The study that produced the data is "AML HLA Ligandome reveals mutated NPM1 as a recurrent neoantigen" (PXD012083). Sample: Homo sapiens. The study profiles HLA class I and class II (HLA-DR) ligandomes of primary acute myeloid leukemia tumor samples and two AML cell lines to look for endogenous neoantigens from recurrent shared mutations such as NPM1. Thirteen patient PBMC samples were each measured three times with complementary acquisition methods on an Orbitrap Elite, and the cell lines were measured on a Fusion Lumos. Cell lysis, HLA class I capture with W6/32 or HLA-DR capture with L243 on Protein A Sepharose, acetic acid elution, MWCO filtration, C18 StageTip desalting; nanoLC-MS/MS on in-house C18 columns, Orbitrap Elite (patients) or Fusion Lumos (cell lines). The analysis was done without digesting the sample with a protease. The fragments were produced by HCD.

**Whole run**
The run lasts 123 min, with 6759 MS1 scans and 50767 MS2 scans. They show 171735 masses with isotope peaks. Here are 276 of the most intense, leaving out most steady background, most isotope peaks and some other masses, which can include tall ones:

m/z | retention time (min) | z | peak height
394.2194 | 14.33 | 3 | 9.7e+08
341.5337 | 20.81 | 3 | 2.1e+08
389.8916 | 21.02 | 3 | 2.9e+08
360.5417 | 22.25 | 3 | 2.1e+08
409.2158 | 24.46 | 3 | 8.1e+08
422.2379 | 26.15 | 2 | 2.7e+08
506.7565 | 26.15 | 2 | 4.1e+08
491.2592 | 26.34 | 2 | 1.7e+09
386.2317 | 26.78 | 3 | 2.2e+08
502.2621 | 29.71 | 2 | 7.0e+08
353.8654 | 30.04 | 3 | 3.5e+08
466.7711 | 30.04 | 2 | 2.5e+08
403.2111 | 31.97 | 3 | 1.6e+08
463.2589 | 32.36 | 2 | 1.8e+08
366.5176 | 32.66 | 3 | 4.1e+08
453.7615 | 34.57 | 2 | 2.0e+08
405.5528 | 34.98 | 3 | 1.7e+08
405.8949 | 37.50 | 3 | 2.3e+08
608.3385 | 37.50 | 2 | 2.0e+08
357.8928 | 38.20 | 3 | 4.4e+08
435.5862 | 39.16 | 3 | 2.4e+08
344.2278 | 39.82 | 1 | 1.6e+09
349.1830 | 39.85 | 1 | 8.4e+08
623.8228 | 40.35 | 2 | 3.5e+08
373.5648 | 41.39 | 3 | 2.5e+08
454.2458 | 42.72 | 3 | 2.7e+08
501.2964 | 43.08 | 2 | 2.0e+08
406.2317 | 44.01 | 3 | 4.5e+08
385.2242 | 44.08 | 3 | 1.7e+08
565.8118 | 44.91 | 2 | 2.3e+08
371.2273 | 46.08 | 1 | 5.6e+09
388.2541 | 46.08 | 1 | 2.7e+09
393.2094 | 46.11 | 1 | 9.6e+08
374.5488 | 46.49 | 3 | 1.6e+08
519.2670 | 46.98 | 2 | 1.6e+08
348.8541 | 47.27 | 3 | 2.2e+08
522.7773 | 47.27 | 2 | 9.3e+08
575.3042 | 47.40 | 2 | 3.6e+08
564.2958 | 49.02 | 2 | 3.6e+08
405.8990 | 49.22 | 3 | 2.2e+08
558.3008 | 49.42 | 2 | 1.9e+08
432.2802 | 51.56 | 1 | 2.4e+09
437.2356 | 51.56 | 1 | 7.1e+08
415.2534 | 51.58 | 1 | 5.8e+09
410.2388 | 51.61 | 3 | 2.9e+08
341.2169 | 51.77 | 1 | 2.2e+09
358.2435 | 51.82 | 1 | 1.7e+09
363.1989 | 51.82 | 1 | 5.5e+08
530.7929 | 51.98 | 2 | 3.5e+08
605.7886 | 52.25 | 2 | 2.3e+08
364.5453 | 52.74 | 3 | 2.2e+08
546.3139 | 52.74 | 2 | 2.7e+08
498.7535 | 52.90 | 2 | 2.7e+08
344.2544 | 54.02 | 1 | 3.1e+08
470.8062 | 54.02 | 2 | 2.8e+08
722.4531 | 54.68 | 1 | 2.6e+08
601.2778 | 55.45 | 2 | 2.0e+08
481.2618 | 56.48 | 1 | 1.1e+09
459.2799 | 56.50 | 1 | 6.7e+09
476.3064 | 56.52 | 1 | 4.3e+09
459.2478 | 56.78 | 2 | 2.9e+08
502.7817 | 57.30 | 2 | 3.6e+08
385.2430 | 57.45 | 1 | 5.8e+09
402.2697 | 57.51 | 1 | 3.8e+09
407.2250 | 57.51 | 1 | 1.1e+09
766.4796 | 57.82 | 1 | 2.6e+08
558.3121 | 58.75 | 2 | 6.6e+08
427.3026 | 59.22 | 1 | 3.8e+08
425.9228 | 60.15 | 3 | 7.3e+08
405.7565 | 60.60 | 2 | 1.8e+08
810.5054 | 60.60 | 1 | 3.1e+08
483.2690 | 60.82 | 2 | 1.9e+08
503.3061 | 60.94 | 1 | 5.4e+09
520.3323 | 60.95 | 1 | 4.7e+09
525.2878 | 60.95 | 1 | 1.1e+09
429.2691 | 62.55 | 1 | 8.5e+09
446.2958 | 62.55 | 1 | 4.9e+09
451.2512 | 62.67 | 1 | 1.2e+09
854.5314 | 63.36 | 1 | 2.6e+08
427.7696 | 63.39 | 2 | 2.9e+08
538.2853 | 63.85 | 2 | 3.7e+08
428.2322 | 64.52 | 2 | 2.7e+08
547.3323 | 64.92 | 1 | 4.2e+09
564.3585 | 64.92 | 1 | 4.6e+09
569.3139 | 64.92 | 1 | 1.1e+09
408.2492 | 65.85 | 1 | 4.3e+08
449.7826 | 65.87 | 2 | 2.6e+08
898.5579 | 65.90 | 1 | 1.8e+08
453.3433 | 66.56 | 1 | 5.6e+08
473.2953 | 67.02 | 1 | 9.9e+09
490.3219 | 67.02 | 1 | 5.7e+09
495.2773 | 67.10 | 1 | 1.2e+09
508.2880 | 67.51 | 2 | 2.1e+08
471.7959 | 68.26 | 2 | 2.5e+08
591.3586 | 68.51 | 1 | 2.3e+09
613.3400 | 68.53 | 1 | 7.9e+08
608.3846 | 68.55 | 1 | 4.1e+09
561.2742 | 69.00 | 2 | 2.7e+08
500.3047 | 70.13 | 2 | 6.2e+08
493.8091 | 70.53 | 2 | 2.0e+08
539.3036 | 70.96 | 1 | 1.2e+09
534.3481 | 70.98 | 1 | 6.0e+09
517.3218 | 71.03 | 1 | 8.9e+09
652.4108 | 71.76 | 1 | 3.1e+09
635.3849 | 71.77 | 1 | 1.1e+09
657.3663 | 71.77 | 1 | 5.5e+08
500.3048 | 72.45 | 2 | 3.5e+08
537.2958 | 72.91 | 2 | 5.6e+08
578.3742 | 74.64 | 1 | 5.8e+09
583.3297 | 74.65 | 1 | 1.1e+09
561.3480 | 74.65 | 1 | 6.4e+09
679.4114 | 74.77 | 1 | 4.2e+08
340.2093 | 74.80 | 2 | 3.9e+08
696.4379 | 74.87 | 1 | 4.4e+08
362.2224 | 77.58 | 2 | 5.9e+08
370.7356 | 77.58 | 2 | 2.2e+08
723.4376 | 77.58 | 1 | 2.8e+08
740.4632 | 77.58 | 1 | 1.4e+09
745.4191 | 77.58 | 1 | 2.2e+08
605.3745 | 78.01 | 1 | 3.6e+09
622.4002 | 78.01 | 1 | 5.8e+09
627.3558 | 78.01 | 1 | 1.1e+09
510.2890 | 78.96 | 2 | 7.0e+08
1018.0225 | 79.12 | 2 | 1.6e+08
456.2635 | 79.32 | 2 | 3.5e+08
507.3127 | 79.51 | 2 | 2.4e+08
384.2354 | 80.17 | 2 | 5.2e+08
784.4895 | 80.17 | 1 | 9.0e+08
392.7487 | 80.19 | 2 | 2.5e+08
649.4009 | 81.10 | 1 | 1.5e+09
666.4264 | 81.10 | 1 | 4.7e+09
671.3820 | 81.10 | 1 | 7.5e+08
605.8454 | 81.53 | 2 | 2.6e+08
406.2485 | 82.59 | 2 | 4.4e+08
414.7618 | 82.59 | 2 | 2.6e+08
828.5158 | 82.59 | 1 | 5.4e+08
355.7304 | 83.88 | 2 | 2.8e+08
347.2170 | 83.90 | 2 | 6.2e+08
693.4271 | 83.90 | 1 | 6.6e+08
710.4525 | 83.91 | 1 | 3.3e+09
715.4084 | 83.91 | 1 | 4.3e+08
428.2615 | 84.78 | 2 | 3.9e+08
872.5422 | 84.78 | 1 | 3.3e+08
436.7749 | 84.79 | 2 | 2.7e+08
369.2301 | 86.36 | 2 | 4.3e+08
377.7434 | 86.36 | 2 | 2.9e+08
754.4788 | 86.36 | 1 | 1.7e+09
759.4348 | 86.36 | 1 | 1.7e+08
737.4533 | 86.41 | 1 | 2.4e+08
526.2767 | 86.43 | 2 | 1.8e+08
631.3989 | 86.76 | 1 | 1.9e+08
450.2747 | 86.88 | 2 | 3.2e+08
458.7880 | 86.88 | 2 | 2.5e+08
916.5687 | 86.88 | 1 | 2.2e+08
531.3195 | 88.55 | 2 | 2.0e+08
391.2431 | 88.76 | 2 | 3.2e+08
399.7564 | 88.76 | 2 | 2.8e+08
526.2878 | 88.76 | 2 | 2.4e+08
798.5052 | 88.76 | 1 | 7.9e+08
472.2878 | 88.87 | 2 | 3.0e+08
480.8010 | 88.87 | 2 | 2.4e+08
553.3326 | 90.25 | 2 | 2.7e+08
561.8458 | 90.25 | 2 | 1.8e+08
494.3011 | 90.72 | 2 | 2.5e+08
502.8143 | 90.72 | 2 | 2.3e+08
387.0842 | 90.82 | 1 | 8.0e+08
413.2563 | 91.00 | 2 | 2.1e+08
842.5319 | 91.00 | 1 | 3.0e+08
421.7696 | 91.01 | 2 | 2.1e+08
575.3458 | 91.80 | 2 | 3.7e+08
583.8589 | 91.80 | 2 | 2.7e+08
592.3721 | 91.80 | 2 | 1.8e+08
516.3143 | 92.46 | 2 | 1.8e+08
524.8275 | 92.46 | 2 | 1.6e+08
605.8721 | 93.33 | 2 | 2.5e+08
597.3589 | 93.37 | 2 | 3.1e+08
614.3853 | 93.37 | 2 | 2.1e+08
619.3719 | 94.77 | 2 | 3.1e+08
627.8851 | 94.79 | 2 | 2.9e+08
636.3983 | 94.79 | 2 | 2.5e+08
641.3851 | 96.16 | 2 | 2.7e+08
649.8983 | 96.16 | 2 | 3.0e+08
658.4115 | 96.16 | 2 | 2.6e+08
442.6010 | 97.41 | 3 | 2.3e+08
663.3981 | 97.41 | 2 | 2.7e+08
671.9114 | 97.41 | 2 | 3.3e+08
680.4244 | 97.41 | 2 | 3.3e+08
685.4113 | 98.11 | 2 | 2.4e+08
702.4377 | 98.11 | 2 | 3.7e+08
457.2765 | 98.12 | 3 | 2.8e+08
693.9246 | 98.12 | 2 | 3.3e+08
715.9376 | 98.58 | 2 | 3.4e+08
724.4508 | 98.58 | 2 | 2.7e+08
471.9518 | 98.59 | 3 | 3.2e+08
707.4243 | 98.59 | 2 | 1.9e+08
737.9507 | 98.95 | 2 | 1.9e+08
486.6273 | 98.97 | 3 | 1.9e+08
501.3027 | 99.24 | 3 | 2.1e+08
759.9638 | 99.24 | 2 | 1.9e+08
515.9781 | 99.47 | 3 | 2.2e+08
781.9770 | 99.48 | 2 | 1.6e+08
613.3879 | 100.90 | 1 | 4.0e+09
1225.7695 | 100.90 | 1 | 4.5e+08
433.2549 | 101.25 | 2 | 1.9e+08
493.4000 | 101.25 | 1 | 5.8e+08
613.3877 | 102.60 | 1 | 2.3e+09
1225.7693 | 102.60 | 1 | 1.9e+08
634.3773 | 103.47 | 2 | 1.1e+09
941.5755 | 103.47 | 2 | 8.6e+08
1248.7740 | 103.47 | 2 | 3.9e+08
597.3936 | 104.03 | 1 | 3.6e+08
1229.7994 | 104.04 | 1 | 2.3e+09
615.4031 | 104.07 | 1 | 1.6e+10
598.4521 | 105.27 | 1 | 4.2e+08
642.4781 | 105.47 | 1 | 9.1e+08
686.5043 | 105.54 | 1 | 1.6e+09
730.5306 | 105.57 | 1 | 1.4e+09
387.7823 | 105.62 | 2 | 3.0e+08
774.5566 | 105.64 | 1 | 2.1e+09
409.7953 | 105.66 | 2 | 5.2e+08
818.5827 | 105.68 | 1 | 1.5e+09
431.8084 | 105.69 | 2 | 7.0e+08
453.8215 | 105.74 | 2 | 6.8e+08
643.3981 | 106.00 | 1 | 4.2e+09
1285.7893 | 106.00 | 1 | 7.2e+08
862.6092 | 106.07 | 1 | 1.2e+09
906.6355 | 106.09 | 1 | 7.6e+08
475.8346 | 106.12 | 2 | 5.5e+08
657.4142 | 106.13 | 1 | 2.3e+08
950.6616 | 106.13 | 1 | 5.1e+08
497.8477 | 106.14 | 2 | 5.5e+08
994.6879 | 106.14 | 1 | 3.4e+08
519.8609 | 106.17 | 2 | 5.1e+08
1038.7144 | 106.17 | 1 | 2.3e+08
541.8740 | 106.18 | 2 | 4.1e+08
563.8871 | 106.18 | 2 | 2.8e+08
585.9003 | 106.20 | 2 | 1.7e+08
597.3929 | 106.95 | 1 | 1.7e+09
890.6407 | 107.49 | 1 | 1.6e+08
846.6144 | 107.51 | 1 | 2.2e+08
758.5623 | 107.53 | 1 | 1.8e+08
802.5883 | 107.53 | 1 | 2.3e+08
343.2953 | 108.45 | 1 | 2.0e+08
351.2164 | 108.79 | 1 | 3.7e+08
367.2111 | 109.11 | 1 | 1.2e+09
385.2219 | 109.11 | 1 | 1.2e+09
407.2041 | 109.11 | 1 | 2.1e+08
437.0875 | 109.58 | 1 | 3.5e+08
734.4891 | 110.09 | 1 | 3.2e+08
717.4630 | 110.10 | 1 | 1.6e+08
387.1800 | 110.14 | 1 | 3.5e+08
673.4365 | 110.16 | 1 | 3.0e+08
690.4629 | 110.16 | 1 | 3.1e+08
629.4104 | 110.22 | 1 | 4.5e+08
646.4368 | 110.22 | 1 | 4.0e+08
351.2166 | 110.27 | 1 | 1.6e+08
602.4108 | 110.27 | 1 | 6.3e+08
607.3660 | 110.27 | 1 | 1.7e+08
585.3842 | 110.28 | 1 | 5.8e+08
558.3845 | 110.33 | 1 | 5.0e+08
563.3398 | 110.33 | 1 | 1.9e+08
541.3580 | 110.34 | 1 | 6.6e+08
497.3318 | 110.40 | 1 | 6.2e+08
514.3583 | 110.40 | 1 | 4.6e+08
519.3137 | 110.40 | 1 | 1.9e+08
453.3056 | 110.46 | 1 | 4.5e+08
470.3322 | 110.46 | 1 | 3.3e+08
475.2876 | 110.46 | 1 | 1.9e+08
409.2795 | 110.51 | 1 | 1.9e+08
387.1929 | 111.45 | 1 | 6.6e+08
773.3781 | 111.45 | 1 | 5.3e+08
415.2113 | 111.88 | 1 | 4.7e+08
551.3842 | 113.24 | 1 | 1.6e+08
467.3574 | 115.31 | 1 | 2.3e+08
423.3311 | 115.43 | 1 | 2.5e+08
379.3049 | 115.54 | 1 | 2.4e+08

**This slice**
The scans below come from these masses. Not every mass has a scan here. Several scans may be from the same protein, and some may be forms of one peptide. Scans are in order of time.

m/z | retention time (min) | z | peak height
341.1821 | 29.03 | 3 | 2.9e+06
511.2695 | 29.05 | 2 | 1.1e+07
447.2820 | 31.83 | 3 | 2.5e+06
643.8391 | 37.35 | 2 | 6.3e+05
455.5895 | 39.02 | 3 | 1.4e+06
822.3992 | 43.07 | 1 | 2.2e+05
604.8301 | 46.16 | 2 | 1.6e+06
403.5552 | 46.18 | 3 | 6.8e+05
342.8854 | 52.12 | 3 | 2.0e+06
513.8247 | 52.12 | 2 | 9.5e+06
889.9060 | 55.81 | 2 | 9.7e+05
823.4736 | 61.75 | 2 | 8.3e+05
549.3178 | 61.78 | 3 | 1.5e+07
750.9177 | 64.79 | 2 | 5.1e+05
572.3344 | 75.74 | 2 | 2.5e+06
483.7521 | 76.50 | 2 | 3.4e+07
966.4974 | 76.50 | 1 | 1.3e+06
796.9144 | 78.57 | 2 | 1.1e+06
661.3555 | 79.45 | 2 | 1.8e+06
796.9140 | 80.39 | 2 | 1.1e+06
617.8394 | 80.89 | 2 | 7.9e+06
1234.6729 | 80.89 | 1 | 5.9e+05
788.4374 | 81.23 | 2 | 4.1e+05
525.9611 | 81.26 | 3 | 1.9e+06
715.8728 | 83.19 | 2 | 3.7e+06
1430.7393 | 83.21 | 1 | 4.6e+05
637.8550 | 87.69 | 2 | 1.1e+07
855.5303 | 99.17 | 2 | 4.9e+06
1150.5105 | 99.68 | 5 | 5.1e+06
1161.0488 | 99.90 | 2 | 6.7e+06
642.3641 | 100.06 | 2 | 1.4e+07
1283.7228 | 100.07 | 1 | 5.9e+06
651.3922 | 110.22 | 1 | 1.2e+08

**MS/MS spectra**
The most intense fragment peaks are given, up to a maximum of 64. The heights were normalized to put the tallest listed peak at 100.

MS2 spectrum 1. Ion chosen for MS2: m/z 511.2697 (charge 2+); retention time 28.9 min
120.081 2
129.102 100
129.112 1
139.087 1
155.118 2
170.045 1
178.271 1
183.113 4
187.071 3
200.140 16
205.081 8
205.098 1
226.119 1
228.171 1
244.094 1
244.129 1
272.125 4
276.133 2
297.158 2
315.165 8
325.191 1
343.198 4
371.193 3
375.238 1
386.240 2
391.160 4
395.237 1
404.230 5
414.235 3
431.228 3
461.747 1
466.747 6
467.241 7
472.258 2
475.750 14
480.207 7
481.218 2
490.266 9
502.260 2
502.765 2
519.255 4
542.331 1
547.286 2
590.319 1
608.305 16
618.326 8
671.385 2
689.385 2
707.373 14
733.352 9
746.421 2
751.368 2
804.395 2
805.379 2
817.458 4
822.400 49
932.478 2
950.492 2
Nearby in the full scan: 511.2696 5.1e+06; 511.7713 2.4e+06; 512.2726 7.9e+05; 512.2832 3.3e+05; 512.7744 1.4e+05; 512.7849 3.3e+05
Assignment: AKDVKFGADA - high, 99%
Fragment assignments: 205.08 [y2 +DA] | 480.21 [y5 +FGA] | 608.31 [y6 +K] | 707.37 [y7 +V] | 822.40 [y8 +D] | 950.49 [y9 +K] | 475.75 [y9^2+] | 200.14 [b2 +AK] | 315.17 [b3 +D] | 414.24 [b4 +V] | 542.33 [b5 +K] | 746.42 [b7 +FG] | 817.46 [b8 +A] | 932.48 [b9 +D] | 466.75 [b9^2+] | 187.07 [y2-H2O] | 804.40 [y8-H2O] | 805.38 [y8-NH3] | 467.24 [y9-NH3^2+] | 183.11 [b2-NH3] | 297.16 [b3-H2O] | 671.39 [b6-H2O] | 386.24 [a4] | 502.26 [precursor-H2O^2+] | 205.10 [internal FG] | 228.17 [internal VK] | 244.09 [internal GAD] | 244.13 [internal KD] | 276.13 [internal FGA] | 343.20 [internal KDV] | 375.24 [internal VKF] | 391.16 [internal FGAD] | 404.23 [internal KFGA] | 490.27 [internal DVKF] | 120.08 [F immonium]

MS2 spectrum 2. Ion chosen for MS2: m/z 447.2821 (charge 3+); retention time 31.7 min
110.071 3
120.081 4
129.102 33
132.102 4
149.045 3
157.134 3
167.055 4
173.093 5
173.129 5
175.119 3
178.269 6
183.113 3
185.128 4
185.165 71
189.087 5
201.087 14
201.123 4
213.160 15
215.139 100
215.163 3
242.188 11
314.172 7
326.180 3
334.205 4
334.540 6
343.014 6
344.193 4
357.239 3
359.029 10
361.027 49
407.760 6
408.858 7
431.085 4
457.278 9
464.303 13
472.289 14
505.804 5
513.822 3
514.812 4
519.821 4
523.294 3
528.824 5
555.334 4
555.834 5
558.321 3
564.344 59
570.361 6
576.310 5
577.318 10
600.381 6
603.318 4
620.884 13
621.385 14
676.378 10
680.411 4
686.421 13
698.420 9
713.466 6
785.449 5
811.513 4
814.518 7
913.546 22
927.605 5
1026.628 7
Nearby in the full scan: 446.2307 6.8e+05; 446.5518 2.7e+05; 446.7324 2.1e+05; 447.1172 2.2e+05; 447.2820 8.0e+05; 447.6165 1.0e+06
Assignment: VIAELKKQSKPV - high, 99%
Fragment assignments: 215.14 [y2 +PV] | 558.32 [y5 +QSK] | 686.42 [y6 +K] | 814.52 [y7 +K] | 407.76 [y7^2+] | 927.61 [y8 +L] | 464.30 [y8^2+] | 528.82 [y9^2+ +E] | 564.34 [y10^2+ +A] | 620.88 [y11^2+ +I] | 213.16 [b2 +VI] | 519.82 [y9-H2O^2+] | 555.33 [y10-H2O^2+] | 555.83 [y10-NH3^2+] | 185.17 [a2] | 157.13 [internal IA-CO] | 173.09 [internal AE-CO] | 185.13 [internal IA] | 201.09 [internal AE] | 242.19 [internal LK] | 314.17 [internal IAE] | 326.18 [internal KQS-H2O] | 344.19 [internal KQS] | 472.29 [internal KKQS] | 621.39 [y11^2+ iso1]

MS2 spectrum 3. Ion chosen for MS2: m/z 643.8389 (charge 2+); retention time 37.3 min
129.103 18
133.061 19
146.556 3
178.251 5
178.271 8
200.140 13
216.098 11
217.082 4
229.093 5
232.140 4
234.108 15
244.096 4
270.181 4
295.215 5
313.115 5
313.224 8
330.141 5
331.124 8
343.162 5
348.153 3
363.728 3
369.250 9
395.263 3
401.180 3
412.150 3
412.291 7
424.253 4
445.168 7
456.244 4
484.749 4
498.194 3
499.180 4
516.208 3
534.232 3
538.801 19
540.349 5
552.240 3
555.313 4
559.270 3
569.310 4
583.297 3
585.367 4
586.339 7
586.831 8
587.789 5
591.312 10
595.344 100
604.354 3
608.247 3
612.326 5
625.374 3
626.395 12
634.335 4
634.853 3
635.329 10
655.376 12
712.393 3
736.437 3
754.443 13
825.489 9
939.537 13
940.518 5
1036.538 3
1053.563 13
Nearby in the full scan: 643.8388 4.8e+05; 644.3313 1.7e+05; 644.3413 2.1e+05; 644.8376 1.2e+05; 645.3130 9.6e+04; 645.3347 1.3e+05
Assignment: AKLVQDVANNTN - high, 99%
Fragment assignments: 133.06 [y1 +N] | 234.11 [y2 +T] | 348.15 [y3 +N] | 200.14 [b2 +AK] | 313.22 [b3 +L] | 412.29 [b4 +V] | 540.35 [b5 +Q] | 655.38 [b6 +D] | 754.44 [b7 +V] | 825.49 [b8 +A] | 939.54 [b9 +N] | 1053.56 [b10 +N] | 216.10 [y2-H2O] | 217.08 [y2-NH3] | 330.14 [y3-H2O] | 331.12 [y3-NH3] | 445.17 [y4-NH3] | 516.21 [y5-NH3] | 295.22 [b3-H2O] | 395.26 [b4-NH3] | 736.44 [b7-H2O] | 1036.54 [b10-NH3] | 635.33 [precursor-NH3^2+] | 343.16 [internal VQD] | 401.18 [internal ANNT] | 456.24 [internal LVQD]

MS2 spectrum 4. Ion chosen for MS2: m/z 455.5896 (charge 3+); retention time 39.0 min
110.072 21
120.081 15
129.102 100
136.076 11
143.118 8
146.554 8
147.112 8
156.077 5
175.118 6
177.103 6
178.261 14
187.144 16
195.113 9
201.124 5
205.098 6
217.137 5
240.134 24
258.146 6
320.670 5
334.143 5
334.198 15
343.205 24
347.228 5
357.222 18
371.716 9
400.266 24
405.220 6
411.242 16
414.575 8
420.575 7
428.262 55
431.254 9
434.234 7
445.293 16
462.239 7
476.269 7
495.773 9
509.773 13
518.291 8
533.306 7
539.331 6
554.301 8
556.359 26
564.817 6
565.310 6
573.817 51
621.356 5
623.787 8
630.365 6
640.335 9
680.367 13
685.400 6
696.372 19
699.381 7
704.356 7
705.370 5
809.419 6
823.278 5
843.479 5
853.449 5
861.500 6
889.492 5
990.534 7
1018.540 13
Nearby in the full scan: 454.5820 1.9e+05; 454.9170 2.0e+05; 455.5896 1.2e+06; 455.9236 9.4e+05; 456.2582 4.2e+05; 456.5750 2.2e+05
Assignment: RSIAKEGFEKIS - high, 99%
Fragment assignments: 347.23 [y3 +KIS] | 476.27 [y4 +E] | 680.37 [y6 +GF] | 809.42 [y7 +E] | 357.22 [b3 +RSI] | 428.26 [b4 +A] | 556.36 [b5 +K] | 685.40 [b6 +E] | 343.21 [b6^2+] | 371.72 [b7^2+ +G] | 889.49 [b8 +F] | 1018.54 [b9 +E] | 509.77 [b9^2+] | 573.82 [b10^2+ +K] | 630.37 [b11^2+ +I] | 201.12 [y2-H2O] | 990.53 [y9-H2O] | 495.77 [y9-H2O^2+] | 411.24 [b4-NH3] | 539.33 [b5-NH3] | 334.20 [b6-H2O^2+] | 564.82 [b10-H2O^2+] | 565.31 [b10-NH3^2+] | 621.36 [b11-H2O^2+] | 400.27 [a4] | 861.50 [a8] | 177.10 [internal GF-CO] | 205.10 [internal GF] | 240.13 [internal KE-H2O] | 258.15 [internal KE] | 334.14 [internal EGF] | 462.24 [internal KEGF] | 120.08 [F immonium]

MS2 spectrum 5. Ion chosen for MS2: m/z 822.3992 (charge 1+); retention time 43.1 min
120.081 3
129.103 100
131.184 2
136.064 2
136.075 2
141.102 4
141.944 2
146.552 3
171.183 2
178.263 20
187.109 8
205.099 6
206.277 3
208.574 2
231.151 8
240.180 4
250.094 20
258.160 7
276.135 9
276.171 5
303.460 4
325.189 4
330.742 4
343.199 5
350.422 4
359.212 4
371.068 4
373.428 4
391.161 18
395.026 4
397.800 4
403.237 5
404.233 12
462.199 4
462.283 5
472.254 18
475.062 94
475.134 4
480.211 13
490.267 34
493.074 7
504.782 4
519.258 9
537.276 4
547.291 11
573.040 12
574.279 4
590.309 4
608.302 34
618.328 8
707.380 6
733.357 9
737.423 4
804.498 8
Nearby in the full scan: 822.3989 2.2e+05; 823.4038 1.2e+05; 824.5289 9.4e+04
Compared with scan 1, this peptide measures about 199.13 Da lighter. The peaks in common include that scan's y5, y6 and y7. Shifted by that mass: scan 1's b5 to 343.20 (b3 here), b7 to 547.29 (b5 here), b8 to 618.33 (b6 here), b9 to 733.36 (b7 here).
Assignment: DVKFGADA - high, 99%
Fragment assignments: 480.21 [y5] | 608.30 [y6 +K] | 707.38 [y7 +V] | 343.20 [b3 +DVK] | 490.27 [b4 +F] | 547.29 [b5 +G] | 618.33 [b6 +A] | 733.36 [b7 +D] | 462.20 [y5-H2O] | 472.25 [b4-H2O] | 187.11 [a2] | 276.14 [internal FGA] | 391.16 [internal FGAD] | 404.23 [internal KFGA] | 120.08 [F immonium]

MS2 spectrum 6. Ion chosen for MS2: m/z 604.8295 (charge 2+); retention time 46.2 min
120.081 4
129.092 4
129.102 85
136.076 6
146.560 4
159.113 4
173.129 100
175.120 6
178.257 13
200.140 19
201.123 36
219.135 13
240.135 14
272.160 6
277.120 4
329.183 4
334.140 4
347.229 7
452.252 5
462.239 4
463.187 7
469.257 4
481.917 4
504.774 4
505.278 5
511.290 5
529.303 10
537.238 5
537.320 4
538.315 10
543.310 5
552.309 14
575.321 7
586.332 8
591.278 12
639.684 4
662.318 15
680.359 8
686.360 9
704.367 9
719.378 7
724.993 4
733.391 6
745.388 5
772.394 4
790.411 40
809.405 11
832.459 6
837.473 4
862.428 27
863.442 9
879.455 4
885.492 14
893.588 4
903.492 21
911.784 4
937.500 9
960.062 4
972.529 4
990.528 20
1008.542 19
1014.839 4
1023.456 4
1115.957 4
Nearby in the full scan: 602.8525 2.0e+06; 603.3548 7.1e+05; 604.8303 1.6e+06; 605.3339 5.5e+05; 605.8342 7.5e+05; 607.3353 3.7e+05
Against scan 4, the neutral mass is about 156.10 Da lighter. Shared peaks include that scan's y3, y6 and y7. Shifted by that mass: that scan's b3 to 201.12 (b2 here), b4 to 272.16 (b3 here), b6 to 529.30 (b5 here), b8 to 733.39 (b7 here), b9 to 862.43 (b8 here).
Assignment: SIAKEGFEKIS - high, 99%
Fragment assignments: 219.14 [y2 +IS] | 347.23 [y3 +K] | 680.36 [y6 +GFE] | 809.41 [y7 +E] | 937.50 [y8 +K] | 469.26 [y8^2+] | 1008.54 [y9 +A] | 504.77 [y9^2+] | 201.12 [b2 +SI] | 272.16 [b3 +A] | 529.30 [b5 +KE] | 733.39 [b7 +GF] | 862.43 [b8 +E] | 990.53 [b9 +K] | 552.31 [b10^2+ +I] | 511.29 [b5-H2O] | 972.53 [b9-H2O] | 543.31 [b10-H2O^2+] | 173.13 [a2] | 200.14 [internal AK] | 277.12 [internal FE] | 329.18 [internal AKE] | 334.14 [internal EGF] | 463.19 [internal EGFE] | 120.08 [F immonium]

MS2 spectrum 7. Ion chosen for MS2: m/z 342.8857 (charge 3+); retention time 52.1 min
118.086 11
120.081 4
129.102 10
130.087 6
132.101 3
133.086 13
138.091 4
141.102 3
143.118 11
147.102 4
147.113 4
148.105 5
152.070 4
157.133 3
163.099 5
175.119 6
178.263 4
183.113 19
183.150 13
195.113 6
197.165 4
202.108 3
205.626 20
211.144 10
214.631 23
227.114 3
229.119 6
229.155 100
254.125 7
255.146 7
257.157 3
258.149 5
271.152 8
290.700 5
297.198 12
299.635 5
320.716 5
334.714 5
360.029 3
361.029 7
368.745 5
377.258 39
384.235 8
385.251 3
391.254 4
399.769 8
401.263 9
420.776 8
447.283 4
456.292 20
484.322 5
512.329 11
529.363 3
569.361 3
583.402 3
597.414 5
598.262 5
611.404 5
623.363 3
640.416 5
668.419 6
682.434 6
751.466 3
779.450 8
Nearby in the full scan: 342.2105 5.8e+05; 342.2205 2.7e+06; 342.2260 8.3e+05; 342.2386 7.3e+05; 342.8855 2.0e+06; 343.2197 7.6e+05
Assignment: NRLKVGLQV - high, 99%
Fragment assignments: 118.09 [y1 +V] | 271.15 [b2 +NR] | 384.24 [b3 +L] | 512.33 [b4 +K] | 611.40 [b5 +V] | 668.42 [b6 +G] | 334.71 [b6^2+] | 391.25 [b7^2+ +L] | 229.12 [y2-NH3] | 254.13 [b2-NH3] | 297.20 [b5-H2O^2+] | 583.40 [a5]

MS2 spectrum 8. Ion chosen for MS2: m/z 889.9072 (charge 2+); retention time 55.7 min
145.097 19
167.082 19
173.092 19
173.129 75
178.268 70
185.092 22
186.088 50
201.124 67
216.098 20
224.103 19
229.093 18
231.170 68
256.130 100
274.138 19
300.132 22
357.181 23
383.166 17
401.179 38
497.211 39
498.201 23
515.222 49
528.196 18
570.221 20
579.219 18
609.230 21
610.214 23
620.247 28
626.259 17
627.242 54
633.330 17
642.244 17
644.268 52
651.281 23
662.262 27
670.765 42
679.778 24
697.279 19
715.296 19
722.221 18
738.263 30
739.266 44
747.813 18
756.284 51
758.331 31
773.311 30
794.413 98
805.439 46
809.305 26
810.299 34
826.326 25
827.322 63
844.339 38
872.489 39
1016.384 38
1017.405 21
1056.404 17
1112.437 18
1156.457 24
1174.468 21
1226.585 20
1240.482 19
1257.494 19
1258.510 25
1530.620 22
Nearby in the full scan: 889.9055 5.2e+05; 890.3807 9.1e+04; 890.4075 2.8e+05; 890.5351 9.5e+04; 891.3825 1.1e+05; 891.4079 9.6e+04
Assignment: ANNTNEEAGDGTTTATVL - high, 99%
Fragment assignments: 231.17 [y2 +VL] | 186.09 [b2 +AN] | 300.13 [b3 +N] | 401.18 [b4 +T] | 515.22 [b5 +N] | 644.27 [b6 +E] | 773.31 [b7 +E] | 844.34 [b8 +A] | 1016.38 [b10 +GD] | 1174.47 [b12 +GT] | 383.17 [b4-H2O] | 497.21 [b5-H2O] | 498.20 [b5-NH3] | 626.26 [b6-H2O] | 627.24 [b6-NH3] | 756.28 [b7-NH3] | 826.33 [b8-H2O] | 827.32 [b8-NH3] | 1056.40 [b11-NH3] | 1156.46 [b12-H2O] | 1257.49 [b13-H2O] | 1530.62 [b16-H2O] | 256.13 [internal TTA-H2O] | 274.14 [internal TTA]

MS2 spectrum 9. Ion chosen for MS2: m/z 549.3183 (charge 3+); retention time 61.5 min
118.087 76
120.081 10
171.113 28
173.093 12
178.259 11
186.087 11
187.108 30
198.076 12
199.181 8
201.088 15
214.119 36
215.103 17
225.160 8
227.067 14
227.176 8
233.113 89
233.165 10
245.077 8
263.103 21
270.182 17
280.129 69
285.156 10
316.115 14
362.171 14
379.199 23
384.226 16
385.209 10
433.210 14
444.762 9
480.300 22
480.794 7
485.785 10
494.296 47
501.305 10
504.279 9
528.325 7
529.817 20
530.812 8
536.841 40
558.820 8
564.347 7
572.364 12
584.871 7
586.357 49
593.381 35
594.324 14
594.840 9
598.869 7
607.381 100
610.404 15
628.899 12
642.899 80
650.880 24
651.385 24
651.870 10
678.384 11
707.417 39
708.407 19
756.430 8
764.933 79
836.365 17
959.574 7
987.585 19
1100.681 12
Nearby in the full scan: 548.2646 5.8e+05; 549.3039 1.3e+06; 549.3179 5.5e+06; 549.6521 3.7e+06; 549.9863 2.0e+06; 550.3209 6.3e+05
Assignment: ANAHRKPLVIIAEDV - high, 99%
Fragment assignments: 118.09 [y1 +V] | 233.11 [y2 +D] | 186.09 [b2 +AN] | 678.38 [b6] | 444.76 [b8^2+ +PL] | 987.59 [b9 +V] | 494.30 [b9^2+] | 607.38 [b11^2+ +II] | 642.90 [b12^2+ +A] | 707.42 [b13^2+ +E] | 764.93 [b14^2+ +D] | 215.10 [y2-H2O] | 485.79 [b9-NH3^2+] | 598.87 [b11-NH3^2+] | 173.09 [internal AE-CO] | 199.18 [internal II-CO] | 201.09 [internal AE] | 227.07 [internal ED-H2O] | 227.18 [internal II] | 245.08 [internal ED] | 316.12 [internal AED]

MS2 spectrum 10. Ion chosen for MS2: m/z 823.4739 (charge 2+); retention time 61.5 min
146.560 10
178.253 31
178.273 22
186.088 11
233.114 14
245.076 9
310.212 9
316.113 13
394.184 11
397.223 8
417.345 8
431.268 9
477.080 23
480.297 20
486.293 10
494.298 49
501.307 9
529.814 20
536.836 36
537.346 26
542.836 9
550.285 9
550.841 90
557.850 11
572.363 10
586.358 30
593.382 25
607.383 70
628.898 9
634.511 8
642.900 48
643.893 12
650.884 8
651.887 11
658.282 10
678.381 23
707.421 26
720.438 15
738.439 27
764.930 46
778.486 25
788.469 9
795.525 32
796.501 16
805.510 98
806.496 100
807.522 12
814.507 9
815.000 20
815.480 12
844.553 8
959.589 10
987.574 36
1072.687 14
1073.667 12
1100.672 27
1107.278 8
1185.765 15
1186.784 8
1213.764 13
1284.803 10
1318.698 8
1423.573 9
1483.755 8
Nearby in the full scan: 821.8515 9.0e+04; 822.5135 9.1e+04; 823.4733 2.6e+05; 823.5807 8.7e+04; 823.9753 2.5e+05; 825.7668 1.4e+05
The same neutral mass as scan 9, at another charge and at about the same time. Shared peaks include scan 9's b2, b6, b9^2+, b11^2+, b12^2+, b13^2+, b14^2+ and y2.
Assignment: ANAHRKPLVIIAEDV - high, 99%
Fragment assignments: 233.11 [y2 +DV] | 186.09 [b2 +AN] | 394.18 [b4 +AH] | 550.29 [b5 +R] | 678.38 [b6 +K] | 494.30 [b9^2+ +PLV] | 1100.67 [b10 +I] | 550.84 [b10^2+] | 1213.76 [b11 +I] | 607.38 [b11^2+] | 1284.80 [b12 +A] | 642.90 [b12^2+] | 707.42 [b13^2+ +E] | 764.93 [b14^2+ +D] | 1185.77 [a11] | 310.21 [internal PLV] | 316.11 [internal AED]

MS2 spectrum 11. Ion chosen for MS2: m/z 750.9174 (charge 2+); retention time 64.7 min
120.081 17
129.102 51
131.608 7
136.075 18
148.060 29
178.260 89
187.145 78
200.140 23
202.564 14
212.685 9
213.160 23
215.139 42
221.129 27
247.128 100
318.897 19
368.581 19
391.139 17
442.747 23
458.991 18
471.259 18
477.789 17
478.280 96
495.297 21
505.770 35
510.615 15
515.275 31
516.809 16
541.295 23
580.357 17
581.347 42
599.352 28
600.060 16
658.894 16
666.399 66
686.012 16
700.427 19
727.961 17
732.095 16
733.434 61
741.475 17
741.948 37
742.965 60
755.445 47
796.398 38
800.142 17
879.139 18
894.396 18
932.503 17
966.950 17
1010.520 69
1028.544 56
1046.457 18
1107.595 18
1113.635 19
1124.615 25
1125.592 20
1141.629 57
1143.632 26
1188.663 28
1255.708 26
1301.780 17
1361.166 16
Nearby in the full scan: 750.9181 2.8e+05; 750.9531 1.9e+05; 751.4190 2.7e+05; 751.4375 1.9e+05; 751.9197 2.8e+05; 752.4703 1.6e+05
Assignment: TIAKNAGVEGSLIVE - high, 99%
Fragment assignments: 148.06 [y1 +E] | 247.13 [y2 +V] | 215.14 [b2 +TI] | 599.35 [b6] | 755.45 [b8 +GV] | 442.75 [b9^2+ +E] | 471.26 [b10^2+ +G] | 1028.54 [b11 +S] | 1141.63 [b12 +L] | 581.35 [b6-H2O] | 1010.52 [b11-H2O] | 505.77 [b11-H2O^2+] | 1124.62 [b12-NH3] | 187.15 [a2] | 1113.64 [a12]

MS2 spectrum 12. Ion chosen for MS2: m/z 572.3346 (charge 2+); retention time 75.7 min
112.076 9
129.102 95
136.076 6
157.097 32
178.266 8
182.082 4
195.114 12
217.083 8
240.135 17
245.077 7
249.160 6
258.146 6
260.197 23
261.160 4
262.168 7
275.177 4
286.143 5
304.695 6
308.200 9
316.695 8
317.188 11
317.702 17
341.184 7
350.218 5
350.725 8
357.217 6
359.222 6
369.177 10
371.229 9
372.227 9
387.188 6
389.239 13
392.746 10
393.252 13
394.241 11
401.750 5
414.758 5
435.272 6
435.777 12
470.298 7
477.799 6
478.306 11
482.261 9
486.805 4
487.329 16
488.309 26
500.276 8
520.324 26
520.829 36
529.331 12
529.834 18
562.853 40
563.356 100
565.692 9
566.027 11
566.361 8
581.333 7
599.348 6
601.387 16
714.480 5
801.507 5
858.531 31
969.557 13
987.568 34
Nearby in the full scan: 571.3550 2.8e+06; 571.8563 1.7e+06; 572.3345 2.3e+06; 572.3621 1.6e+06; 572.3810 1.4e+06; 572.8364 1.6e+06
Assignment: GVEGSLIVEKI - high, 99%
Fragment assignments: 260.20 [y2 +KI] | 389.24 [y3 +E] | 488.31 [y4 +V] | 601.39 [y5 +I] | 714.48 [y6 +L] | 801.51 [y7 +S] | 858.53 [y8 +G] | 987.57 [y9 +E] | 157.10 [b2 +GV] | 286.14 [b3 +E] | 371.23 [y3-H2O] | 470.30 [y4-H2O] | 392.75 [y7-NH3^2+] | 969.56 [y9-H2O] | 129.10 [a2] | 258.15 [a3] | 357.22 [internal VEK] | 387.19 [internal EGSL]

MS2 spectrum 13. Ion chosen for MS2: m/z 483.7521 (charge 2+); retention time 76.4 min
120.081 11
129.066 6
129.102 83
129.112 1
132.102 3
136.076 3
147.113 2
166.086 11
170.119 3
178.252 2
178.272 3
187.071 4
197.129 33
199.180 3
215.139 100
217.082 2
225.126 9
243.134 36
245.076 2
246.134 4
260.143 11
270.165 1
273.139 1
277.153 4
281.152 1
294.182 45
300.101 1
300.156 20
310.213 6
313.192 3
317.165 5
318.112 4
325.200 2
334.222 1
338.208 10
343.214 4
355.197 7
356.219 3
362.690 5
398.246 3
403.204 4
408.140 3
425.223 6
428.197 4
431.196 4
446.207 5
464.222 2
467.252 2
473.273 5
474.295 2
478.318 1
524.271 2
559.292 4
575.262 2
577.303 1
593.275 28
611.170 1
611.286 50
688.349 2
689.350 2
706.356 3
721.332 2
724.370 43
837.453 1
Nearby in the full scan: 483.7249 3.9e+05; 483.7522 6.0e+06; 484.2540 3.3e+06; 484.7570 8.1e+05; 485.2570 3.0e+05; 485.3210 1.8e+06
Assignment: EIIEGMKF - high, 99%
Fragment assignments: 166.09 [y1 +F] | 294.18 [y2 +K] | 425.22 [y3 +M] | 611.29 [y5 +EG] | 724.37 [y6 +I] | 362.69 [y6^2+] | 837.45 [y7 +I] | 243.13 [b2 +EI] | 356.22 [b3 +I] | 277.15 [y2-NH3] | 593.28 [y5-H2O] | 706.36 [y6-H2O] | 225.13 [b2-H2O] | 338.21 [b3-H2O] | 467.25 [b4-H2O] | 524.27 [b5-H2O] | 215.14 [a2] | 187.07 [internal EG] | 260.14 [internal MK] | 300.10 [internal EGM-H2O] | 300.16 [internal IEG] | 317.17 [internal GMK] | 318.11 [internal EGM] | 431.20 [internal IEGM] | 446.21 [internal EGMK] | 120.08 [F immonium]

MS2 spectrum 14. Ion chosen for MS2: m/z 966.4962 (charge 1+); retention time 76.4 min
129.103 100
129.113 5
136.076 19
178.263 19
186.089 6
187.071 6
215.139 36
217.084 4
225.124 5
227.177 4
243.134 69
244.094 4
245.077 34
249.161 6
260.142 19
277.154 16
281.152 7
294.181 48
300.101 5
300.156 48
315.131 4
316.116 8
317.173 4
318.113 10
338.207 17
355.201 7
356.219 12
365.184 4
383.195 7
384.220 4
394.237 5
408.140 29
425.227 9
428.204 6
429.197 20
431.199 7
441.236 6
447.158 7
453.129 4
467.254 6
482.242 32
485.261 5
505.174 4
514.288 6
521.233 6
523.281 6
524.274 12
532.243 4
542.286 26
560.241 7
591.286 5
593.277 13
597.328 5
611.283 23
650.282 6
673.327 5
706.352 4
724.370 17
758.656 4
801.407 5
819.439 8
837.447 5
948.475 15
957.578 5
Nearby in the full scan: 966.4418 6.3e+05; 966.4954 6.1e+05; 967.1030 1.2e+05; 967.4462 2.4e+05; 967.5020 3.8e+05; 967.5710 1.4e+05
The same neutral mass as scan 13, at another charge and at about the same time. The peaks in common include scan 13's b2, b3, y2, y3, y5, y6 and y7.
Assignment: EIIEGMKF - high, 99%
Fragment assignments: 294.18 [y2 +KF] | 425.23 [y3 +M] | 482.24 [y4 +G] | 611.28 [y5 +E] | 724.37 [y6 +I] | 837.45 [y7 +I] | 243.13 [b2 +EI] | 356.22 [b3 +I] | 485.26 [b4 +E] | 542.29 [b5 +G] | 673.33 [b6 +M] | 801.41 [b7 +K] | 593.28 [y5-H2O] | 706.35 [y6-H2O] | 819.44 [y7-H2O] | 467.25 [b4-H2O] | 524.27 [b5-H2O] | 215.14 [a2] | 514.29 [a5] | 948.48 [precursor-H2O] | 187.07 [internal EG] | 227.18 [internal II] | 260.14 [internal MK] | 300.10 [internal EGM-H2O] | 300.16 [internal IEG] | 318.11 [internal EGM] | 431.20 [internal IEGM]

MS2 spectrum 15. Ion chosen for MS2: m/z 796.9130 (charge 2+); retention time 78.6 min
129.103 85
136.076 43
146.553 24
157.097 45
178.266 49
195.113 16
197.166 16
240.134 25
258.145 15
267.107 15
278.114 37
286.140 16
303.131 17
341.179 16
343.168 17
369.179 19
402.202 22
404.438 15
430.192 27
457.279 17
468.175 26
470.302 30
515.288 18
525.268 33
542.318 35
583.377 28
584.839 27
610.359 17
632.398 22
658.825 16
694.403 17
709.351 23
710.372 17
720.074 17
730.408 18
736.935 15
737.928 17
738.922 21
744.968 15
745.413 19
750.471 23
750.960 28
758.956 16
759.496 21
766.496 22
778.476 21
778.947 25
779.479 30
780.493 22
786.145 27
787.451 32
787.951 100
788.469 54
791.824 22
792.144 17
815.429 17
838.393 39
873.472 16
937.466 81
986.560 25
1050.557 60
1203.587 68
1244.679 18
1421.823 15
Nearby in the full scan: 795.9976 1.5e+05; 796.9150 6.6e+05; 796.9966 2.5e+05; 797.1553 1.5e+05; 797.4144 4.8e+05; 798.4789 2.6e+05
Against scan 12, the neutral mass is about 449.16 Da heavier. Recurring here: scan 12's b2 and b3. Moved by the same mass: that scan's y2 to 709.35 (y6 here), y3 to 838.39 (y7 here), y4 to 937.47 (y8 here), y5 to 1050.56 (y9 here).
Assignment: GVEGSLIVEKIM[+15.9949]QSS - high, 99%
Fragment assignments: 468.18 [y4] | 709.35 [y6 +KI] | 838.39 [y7 +E] | 937.47 [y8 +V] | 1050.56 [y9 +I] | 157.10 [b2 +GV] | 286.14 [b3 +E] | 343.17 [b4 +G] | 430.19 [b5 +S] | 303.13 [y3-H2O] | 873.47 [y8-CH4SO] | 525.27 [b6-H2O] | 129.10 [a2] | 258.15 [a3]

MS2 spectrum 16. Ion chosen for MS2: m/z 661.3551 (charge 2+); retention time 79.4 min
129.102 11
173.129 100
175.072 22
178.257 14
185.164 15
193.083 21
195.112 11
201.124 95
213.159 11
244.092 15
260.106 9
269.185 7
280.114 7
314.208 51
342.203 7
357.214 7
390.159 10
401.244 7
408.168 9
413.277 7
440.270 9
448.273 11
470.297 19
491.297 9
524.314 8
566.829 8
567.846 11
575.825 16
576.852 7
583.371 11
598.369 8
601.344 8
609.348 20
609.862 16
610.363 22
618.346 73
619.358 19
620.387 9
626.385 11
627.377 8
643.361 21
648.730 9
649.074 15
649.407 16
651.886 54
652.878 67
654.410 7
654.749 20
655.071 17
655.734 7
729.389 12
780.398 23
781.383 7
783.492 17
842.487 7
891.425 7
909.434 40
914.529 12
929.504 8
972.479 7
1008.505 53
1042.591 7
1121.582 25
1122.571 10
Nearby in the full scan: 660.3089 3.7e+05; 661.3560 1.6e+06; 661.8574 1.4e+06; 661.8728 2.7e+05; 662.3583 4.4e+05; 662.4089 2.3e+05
Assignment: SLIVEKIMQSSS - high, 99%
Fragment assignments: 193.08 [y2 +SS] | 280.11 [y3 +S] | 408.17 [y4 +Q] | 780.40 [y7 +KIM] | 909.43 [y8 +E] | 1008.51 [y9 +V] | 1121.58 [y10 +I] | 201.12 [b2 +SL] | 314.21 [b3 +I] | 413.28 [b4 +V] | 783.49 [b7 +EKI] | 914.53 [b8 +M] | 1042.59 [b9 +Q] | 175.07 [y2-H2O] | 390.16 [y4-H2O] | 891.43 [y8-H2O] | 524.31 [b5-H2O] | 173.13 [a2] | 185.16 [internal IV-CO] | 213.16 [internal IV] | 260.11 [internal MQ] | 342.20 [internal IVE] | 357.21 [internal VEK] | 470.30 [internal IVEK]

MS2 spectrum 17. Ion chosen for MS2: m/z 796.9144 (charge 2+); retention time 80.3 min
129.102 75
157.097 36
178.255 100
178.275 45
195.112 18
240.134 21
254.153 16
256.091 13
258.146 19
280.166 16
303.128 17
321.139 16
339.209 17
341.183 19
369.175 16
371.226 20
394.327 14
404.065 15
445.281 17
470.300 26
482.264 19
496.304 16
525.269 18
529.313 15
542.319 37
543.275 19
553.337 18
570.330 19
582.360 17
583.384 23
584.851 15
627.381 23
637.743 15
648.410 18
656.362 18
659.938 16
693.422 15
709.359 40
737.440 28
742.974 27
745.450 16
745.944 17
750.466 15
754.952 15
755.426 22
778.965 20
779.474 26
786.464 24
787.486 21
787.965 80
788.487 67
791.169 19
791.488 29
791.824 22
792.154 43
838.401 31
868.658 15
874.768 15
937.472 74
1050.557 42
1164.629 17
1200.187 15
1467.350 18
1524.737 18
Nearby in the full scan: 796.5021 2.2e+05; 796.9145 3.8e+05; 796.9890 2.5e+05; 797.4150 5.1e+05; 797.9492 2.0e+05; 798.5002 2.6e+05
Same precursor as scan 15, but 2 min later. Recurring here: that scan's b2, y6, y7, y8 and y9.
Assignment: GVEGSLIVEKIM[+15.9949]QSS - fairly high, 90%
Fragment assignments: 321.14 [y3 +QSS] | 709.36 [y6 +KIM[+15.9949]] | 838.40 [y7 +E] | 937.47 [y8 +V] | 1050.56 [y9 +I] | 157.10 [b2 +GV] | 543.28 [b6] | 656.36 [b7 +I] | 755.43 [b8 +V] | 303.13 [y3-H2O] | 525.27 [b6-H2O] | 129.10 [a2] | 258.15 [a3] | 371.23 [internal EKI] | 470.30 [internal IVEK]

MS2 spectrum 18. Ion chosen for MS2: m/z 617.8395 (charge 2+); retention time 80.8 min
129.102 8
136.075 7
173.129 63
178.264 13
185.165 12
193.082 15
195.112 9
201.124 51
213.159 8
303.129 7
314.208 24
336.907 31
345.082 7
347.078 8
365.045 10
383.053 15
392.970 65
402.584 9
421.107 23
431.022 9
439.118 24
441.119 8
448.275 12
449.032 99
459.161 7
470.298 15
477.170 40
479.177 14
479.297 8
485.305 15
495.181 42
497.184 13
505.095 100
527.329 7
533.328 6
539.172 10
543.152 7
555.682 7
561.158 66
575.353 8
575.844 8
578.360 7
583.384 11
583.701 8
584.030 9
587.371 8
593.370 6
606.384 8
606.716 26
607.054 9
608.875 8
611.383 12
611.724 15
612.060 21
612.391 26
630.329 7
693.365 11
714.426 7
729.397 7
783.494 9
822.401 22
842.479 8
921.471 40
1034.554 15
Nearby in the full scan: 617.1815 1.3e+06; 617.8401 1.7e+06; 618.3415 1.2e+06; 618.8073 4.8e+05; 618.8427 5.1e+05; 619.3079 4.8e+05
Against scan 16, this peptide measures about 87.03 Da lighter. Recurring here: that scan's b2, b3, b7 and y2. Moved by the same mass: that scan's y7 to 693.37 (y6 here), y8 to 822.40 (y7 here), y9 to 921.47 (y8 here), y10 to 1034.55 (y9 here).
Assignment: SLIVEKIMQSS - high, 99%
Fragment assignments: 193.08 [y2 +SS] | 693.37 [y6] | 822.40 [y7 +E] | 921.47 [y8 +V] | 1034.55 [y9 +I] | 201.12 [b2 +SL] | 314.21 [b3 +I] | 783.49 [b7] | 303.13 [y3-H2O] | 173.13 [a2] | 470.30 [internal IVEK]

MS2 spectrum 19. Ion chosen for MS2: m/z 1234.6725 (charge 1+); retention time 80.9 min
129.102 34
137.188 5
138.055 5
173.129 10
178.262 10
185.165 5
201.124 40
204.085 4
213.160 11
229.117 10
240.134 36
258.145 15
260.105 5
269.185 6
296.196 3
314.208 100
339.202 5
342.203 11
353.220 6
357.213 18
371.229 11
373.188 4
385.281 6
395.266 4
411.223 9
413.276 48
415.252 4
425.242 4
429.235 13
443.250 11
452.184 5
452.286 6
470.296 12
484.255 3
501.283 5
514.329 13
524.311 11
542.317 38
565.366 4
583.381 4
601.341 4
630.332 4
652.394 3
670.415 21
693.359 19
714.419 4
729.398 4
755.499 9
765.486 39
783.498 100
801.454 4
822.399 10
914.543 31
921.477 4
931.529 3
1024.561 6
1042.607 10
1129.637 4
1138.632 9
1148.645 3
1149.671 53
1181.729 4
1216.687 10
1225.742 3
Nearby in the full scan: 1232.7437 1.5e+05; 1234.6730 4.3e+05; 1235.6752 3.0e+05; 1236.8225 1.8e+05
Same neutral mass as scan 18, in a different charge state and at about the same time. Recurring here: scan 18's b2, b3, b7, y6, y7 and y8.
Assignment: SLIVEKIMQSS - high, 99%
Fragment assignments: 452.18 [y4] | 693.36 [y6 +KI] | 822.40 [y7 +E] | 921.48 [y8 +V] | 201.12 [b2 +SL] | 314.21 [b3 +I] | 413.28 [b4 +V] | 542.32 [b5 +E] | 670.42 [b6 +K] | 783.50 [b7 +I] | 914.54 [b8 +M] | 1042.61 [b9 +Q] | 1129.64 [b10 +S] | 524.31 [b5-H2O] | 652.39 [b6-H2O] | 765.49 [b7-H2O] | 173.13 [a2] | 385.28 [a4] | 755.50 [a7] | 185.17 [internal IV-CO] | 213.16 [internal IV] | 229.12 [internal VE] | 240.13 [internal EK-H2O] | 258.15 [internal EK] | 260.11 [internal MQ] | 339.20 [internal VEK-H2O] | 342.20 [internal IVE] | 353.22 [internal EKI-H2O] | 357.21 [internal VEK] | 371.23 [internal EKI] | 470.30 [internal IVEK] | 501.28 [internal KIMQ]

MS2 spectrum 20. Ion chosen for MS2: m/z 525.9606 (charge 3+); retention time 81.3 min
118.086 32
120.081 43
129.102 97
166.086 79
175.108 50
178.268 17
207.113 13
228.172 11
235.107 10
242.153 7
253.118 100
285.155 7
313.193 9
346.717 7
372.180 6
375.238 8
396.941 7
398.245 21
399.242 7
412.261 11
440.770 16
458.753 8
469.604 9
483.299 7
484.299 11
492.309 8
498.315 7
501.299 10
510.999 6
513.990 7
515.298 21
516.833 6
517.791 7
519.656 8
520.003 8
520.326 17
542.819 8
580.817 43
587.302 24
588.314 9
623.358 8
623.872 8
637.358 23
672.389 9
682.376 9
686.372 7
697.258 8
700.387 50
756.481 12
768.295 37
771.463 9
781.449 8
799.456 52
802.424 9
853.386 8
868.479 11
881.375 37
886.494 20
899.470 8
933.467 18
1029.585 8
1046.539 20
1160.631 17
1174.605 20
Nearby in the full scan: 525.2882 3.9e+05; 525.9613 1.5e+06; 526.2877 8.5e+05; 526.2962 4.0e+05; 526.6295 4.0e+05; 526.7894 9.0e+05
Assignment: VKFGADARALMLQGV - high, 99%
Fragment assignments: 118.09 [y1 +V] | 175.11 [y2 +G] | 228.17 [b2 +VK] | 375.24 [b3 +F] | 458.75 [b9^2+] | 1029.59 [b10 +L] | 515.30 [b10^2+] | 1160.63 [b11 +M] | 580.82 [b11^2+] | 637.36 [b12^2+ +L] | 285.16 [y3-H2O] | 899.47 [b9-NH3] | 120.08 [F immonium]

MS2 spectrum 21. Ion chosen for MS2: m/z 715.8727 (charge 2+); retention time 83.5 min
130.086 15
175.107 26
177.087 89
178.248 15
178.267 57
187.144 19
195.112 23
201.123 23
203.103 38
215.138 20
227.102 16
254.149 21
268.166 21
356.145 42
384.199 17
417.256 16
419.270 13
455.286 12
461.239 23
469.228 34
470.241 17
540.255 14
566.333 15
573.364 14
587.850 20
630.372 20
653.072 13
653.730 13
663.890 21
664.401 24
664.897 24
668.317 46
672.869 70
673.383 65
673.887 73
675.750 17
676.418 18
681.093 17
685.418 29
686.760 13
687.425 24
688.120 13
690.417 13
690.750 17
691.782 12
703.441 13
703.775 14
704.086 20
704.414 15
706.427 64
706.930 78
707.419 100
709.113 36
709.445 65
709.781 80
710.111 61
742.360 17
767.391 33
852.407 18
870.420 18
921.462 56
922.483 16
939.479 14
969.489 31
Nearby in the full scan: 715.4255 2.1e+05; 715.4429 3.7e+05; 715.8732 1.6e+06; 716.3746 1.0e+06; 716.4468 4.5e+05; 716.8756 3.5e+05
Assignment: TTPEEIAQVATISA - fairly high, 90%
Fragment assignments: 177.09 [y2 +SA] | 203.10 [b2 +TT] | 742.36 [b7] | 870.42 [b8 +Q] | 969.49 [b9 +V] | 852.41 [b8-H2O] | 175.11 [a2]

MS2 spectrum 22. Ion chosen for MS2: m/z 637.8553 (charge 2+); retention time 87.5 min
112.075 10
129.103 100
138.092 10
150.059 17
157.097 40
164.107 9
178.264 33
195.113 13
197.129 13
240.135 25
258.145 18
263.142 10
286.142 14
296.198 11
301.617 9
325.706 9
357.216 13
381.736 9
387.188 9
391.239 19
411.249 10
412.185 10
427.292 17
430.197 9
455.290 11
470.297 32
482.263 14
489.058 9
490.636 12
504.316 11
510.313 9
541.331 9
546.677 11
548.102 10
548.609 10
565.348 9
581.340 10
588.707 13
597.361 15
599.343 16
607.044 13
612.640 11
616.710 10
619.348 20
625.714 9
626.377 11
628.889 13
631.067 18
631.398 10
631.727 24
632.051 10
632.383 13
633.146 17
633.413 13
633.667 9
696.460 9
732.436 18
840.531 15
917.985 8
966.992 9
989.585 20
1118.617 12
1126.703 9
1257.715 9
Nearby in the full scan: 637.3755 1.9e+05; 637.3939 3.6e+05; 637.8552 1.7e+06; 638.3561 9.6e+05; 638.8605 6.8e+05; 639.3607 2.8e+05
Compared with scan 12, this peptide measures about 131.04 Da heavier. The peaks in common include that scan's b2 and b3. Moved by the same mass: scan 12's y2 to 391.24 (y3 here), y4 to 619.35 (y5 here), y5 to 732.44 (y6 here), y8 to 989.59 (y9 here), y9 to 1118.62 (y10 here).
Assignment: GVEGSLIVEKIM - high, 99%
Fragment assignments: 150.06 [y1 +M] | 263.14 [y2 +I] | 391.24 [y3 +K] | 619.35 [y5 +VE] | 732.44 [y6 +I] | 989.59 [y9 +GSL] | 1118.62 [y10 +E] | 157.10 [b2 +GV] | 286.14 [b3 +E] | 430.20 [b5 +GS] | 412.19 [b5-H2O] | 129.10 [a2] | 258.15 [a3] | 357.22 [internal VEK] | 387.19 [internal EGSL] | 455.29 [internal LIVE] | 470.30 [internal IVEK]

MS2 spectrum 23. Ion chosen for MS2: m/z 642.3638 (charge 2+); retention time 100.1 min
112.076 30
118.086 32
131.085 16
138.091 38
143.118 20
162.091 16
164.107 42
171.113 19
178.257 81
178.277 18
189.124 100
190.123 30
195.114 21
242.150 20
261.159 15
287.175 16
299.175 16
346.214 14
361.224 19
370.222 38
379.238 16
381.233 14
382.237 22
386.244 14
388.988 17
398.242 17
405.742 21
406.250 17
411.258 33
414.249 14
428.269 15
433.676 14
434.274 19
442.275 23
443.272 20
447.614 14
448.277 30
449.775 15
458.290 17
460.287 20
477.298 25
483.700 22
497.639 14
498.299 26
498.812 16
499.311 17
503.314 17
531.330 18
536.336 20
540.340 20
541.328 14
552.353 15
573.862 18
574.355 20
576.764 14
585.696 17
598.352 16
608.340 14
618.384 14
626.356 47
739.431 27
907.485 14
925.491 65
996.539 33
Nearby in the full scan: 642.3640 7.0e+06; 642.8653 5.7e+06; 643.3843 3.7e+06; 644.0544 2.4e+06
Assignment: LQGVDLLADAVAV - high, 99%
Fragment assignments: 118.09 [y1 +V] | 189.12 [y2 +A] | 242.15 [b2 +LQ] | 299.18 [b3 +G] | 398.24 [b4 +V] | 626.36 [b6 +DL] | 739.43 [b7 +L] | 925.49 [b9 +AD] | 996.54 [b10 +A] | 171.11 [y2-H2O] | 608.34 [b6-H2O] | 907.49 [b9-H2O]

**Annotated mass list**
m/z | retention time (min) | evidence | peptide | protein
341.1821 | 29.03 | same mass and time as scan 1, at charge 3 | AKDVKFGADA | HSPD1
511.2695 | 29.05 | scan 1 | AKDVKFGADA | HSPD1
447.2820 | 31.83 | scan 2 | VIAELKKQSKPV | HSPD1
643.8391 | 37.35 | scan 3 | AKLVQDVANNTN | HSPD1
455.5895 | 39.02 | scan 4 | RSIAKEGFEKIS | HSPD1
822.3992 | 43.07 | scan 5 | DVKFGADA | HSPD1
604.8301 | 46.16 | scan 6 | SIAKEGFEKIS | HSPD1
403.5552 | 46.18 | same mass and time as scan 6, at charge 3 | SIAKEGFEKIS | HSPD1
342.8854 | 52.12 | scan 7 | NRLKVGLQV | HSPD1
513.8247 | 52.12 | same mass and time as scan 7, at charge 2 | NRLKVGLQV | HSPD1
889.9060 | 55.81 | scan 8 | ANNTNEEAGDGTTTATVL | HSPD1
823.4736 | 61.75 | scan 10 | ANAHRKPLVIIAEDV | HSPD1
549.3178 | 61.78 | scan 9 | ANAHRKPLVIIAEDV | HSPD1
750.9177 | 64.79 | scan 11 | TIAKNAGVEGSLIVE | HSPD1
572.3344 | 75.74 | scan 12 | GVEGSLIVEKI | HSPD1
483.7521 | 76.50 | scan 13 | EIIEGMKF | HSPD1
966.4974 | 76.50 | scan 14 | EIIEGMKF | HSPD1
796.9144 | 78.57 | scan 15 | GVEGSLIVEKIM[+15.9949]QSS | HSPD1
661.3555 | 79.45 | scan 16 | SLIVEKIMQSSS | HSPD1
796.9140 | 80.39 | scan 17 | GVEGSLIVEKIM[+15.9949]QSS | HSPD1
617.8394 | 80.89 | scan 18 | SLIVEKIMQSS | HSPD1
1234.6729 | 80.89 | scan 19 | SLIVEKIMQSS | HSPD1
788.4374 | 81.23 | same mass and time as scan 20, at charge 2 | VKFGADARALMLQGV | HSPD1
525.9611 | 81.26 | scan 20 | VKFGADARALMLQGV | HSPD1
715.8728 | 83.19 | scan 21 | TTPEEIAQVATISA | HSPD1
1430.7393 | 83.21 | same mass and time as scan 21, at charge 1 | TTPEEIAQVATISA | HSPD1
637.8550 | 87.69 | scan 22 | GVEGSLIVEKIM | HSPD1
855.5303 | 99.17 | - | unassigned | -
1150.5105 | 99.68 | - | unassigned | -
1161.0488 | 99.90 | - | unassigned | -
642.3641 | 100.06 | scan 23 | LQGVDLLADAVAV | HSPD1
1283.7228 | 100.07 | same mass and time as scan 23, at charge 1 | LQGVDLLADAVAV | HSPD1
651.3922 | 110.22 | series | likely an ethoxylated polymer, one of a series with steps of C2H4O | -

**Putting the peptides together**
- Scans 1, 2, 3, 4, 5, 6, 7, 8, 9, 10, 11, 12, 13, 14, 15, 16, 17, 18, 19, 20, 21, 22 and 23: 19 peptides of 60 kDa heat shock protein, mitochondrial (HSPD1, P10809). These scans cover residues 27-53, 95-119, 121-132, 151-176, 212-219, 264-278, 289-297 and 478-499 of its 573 residues.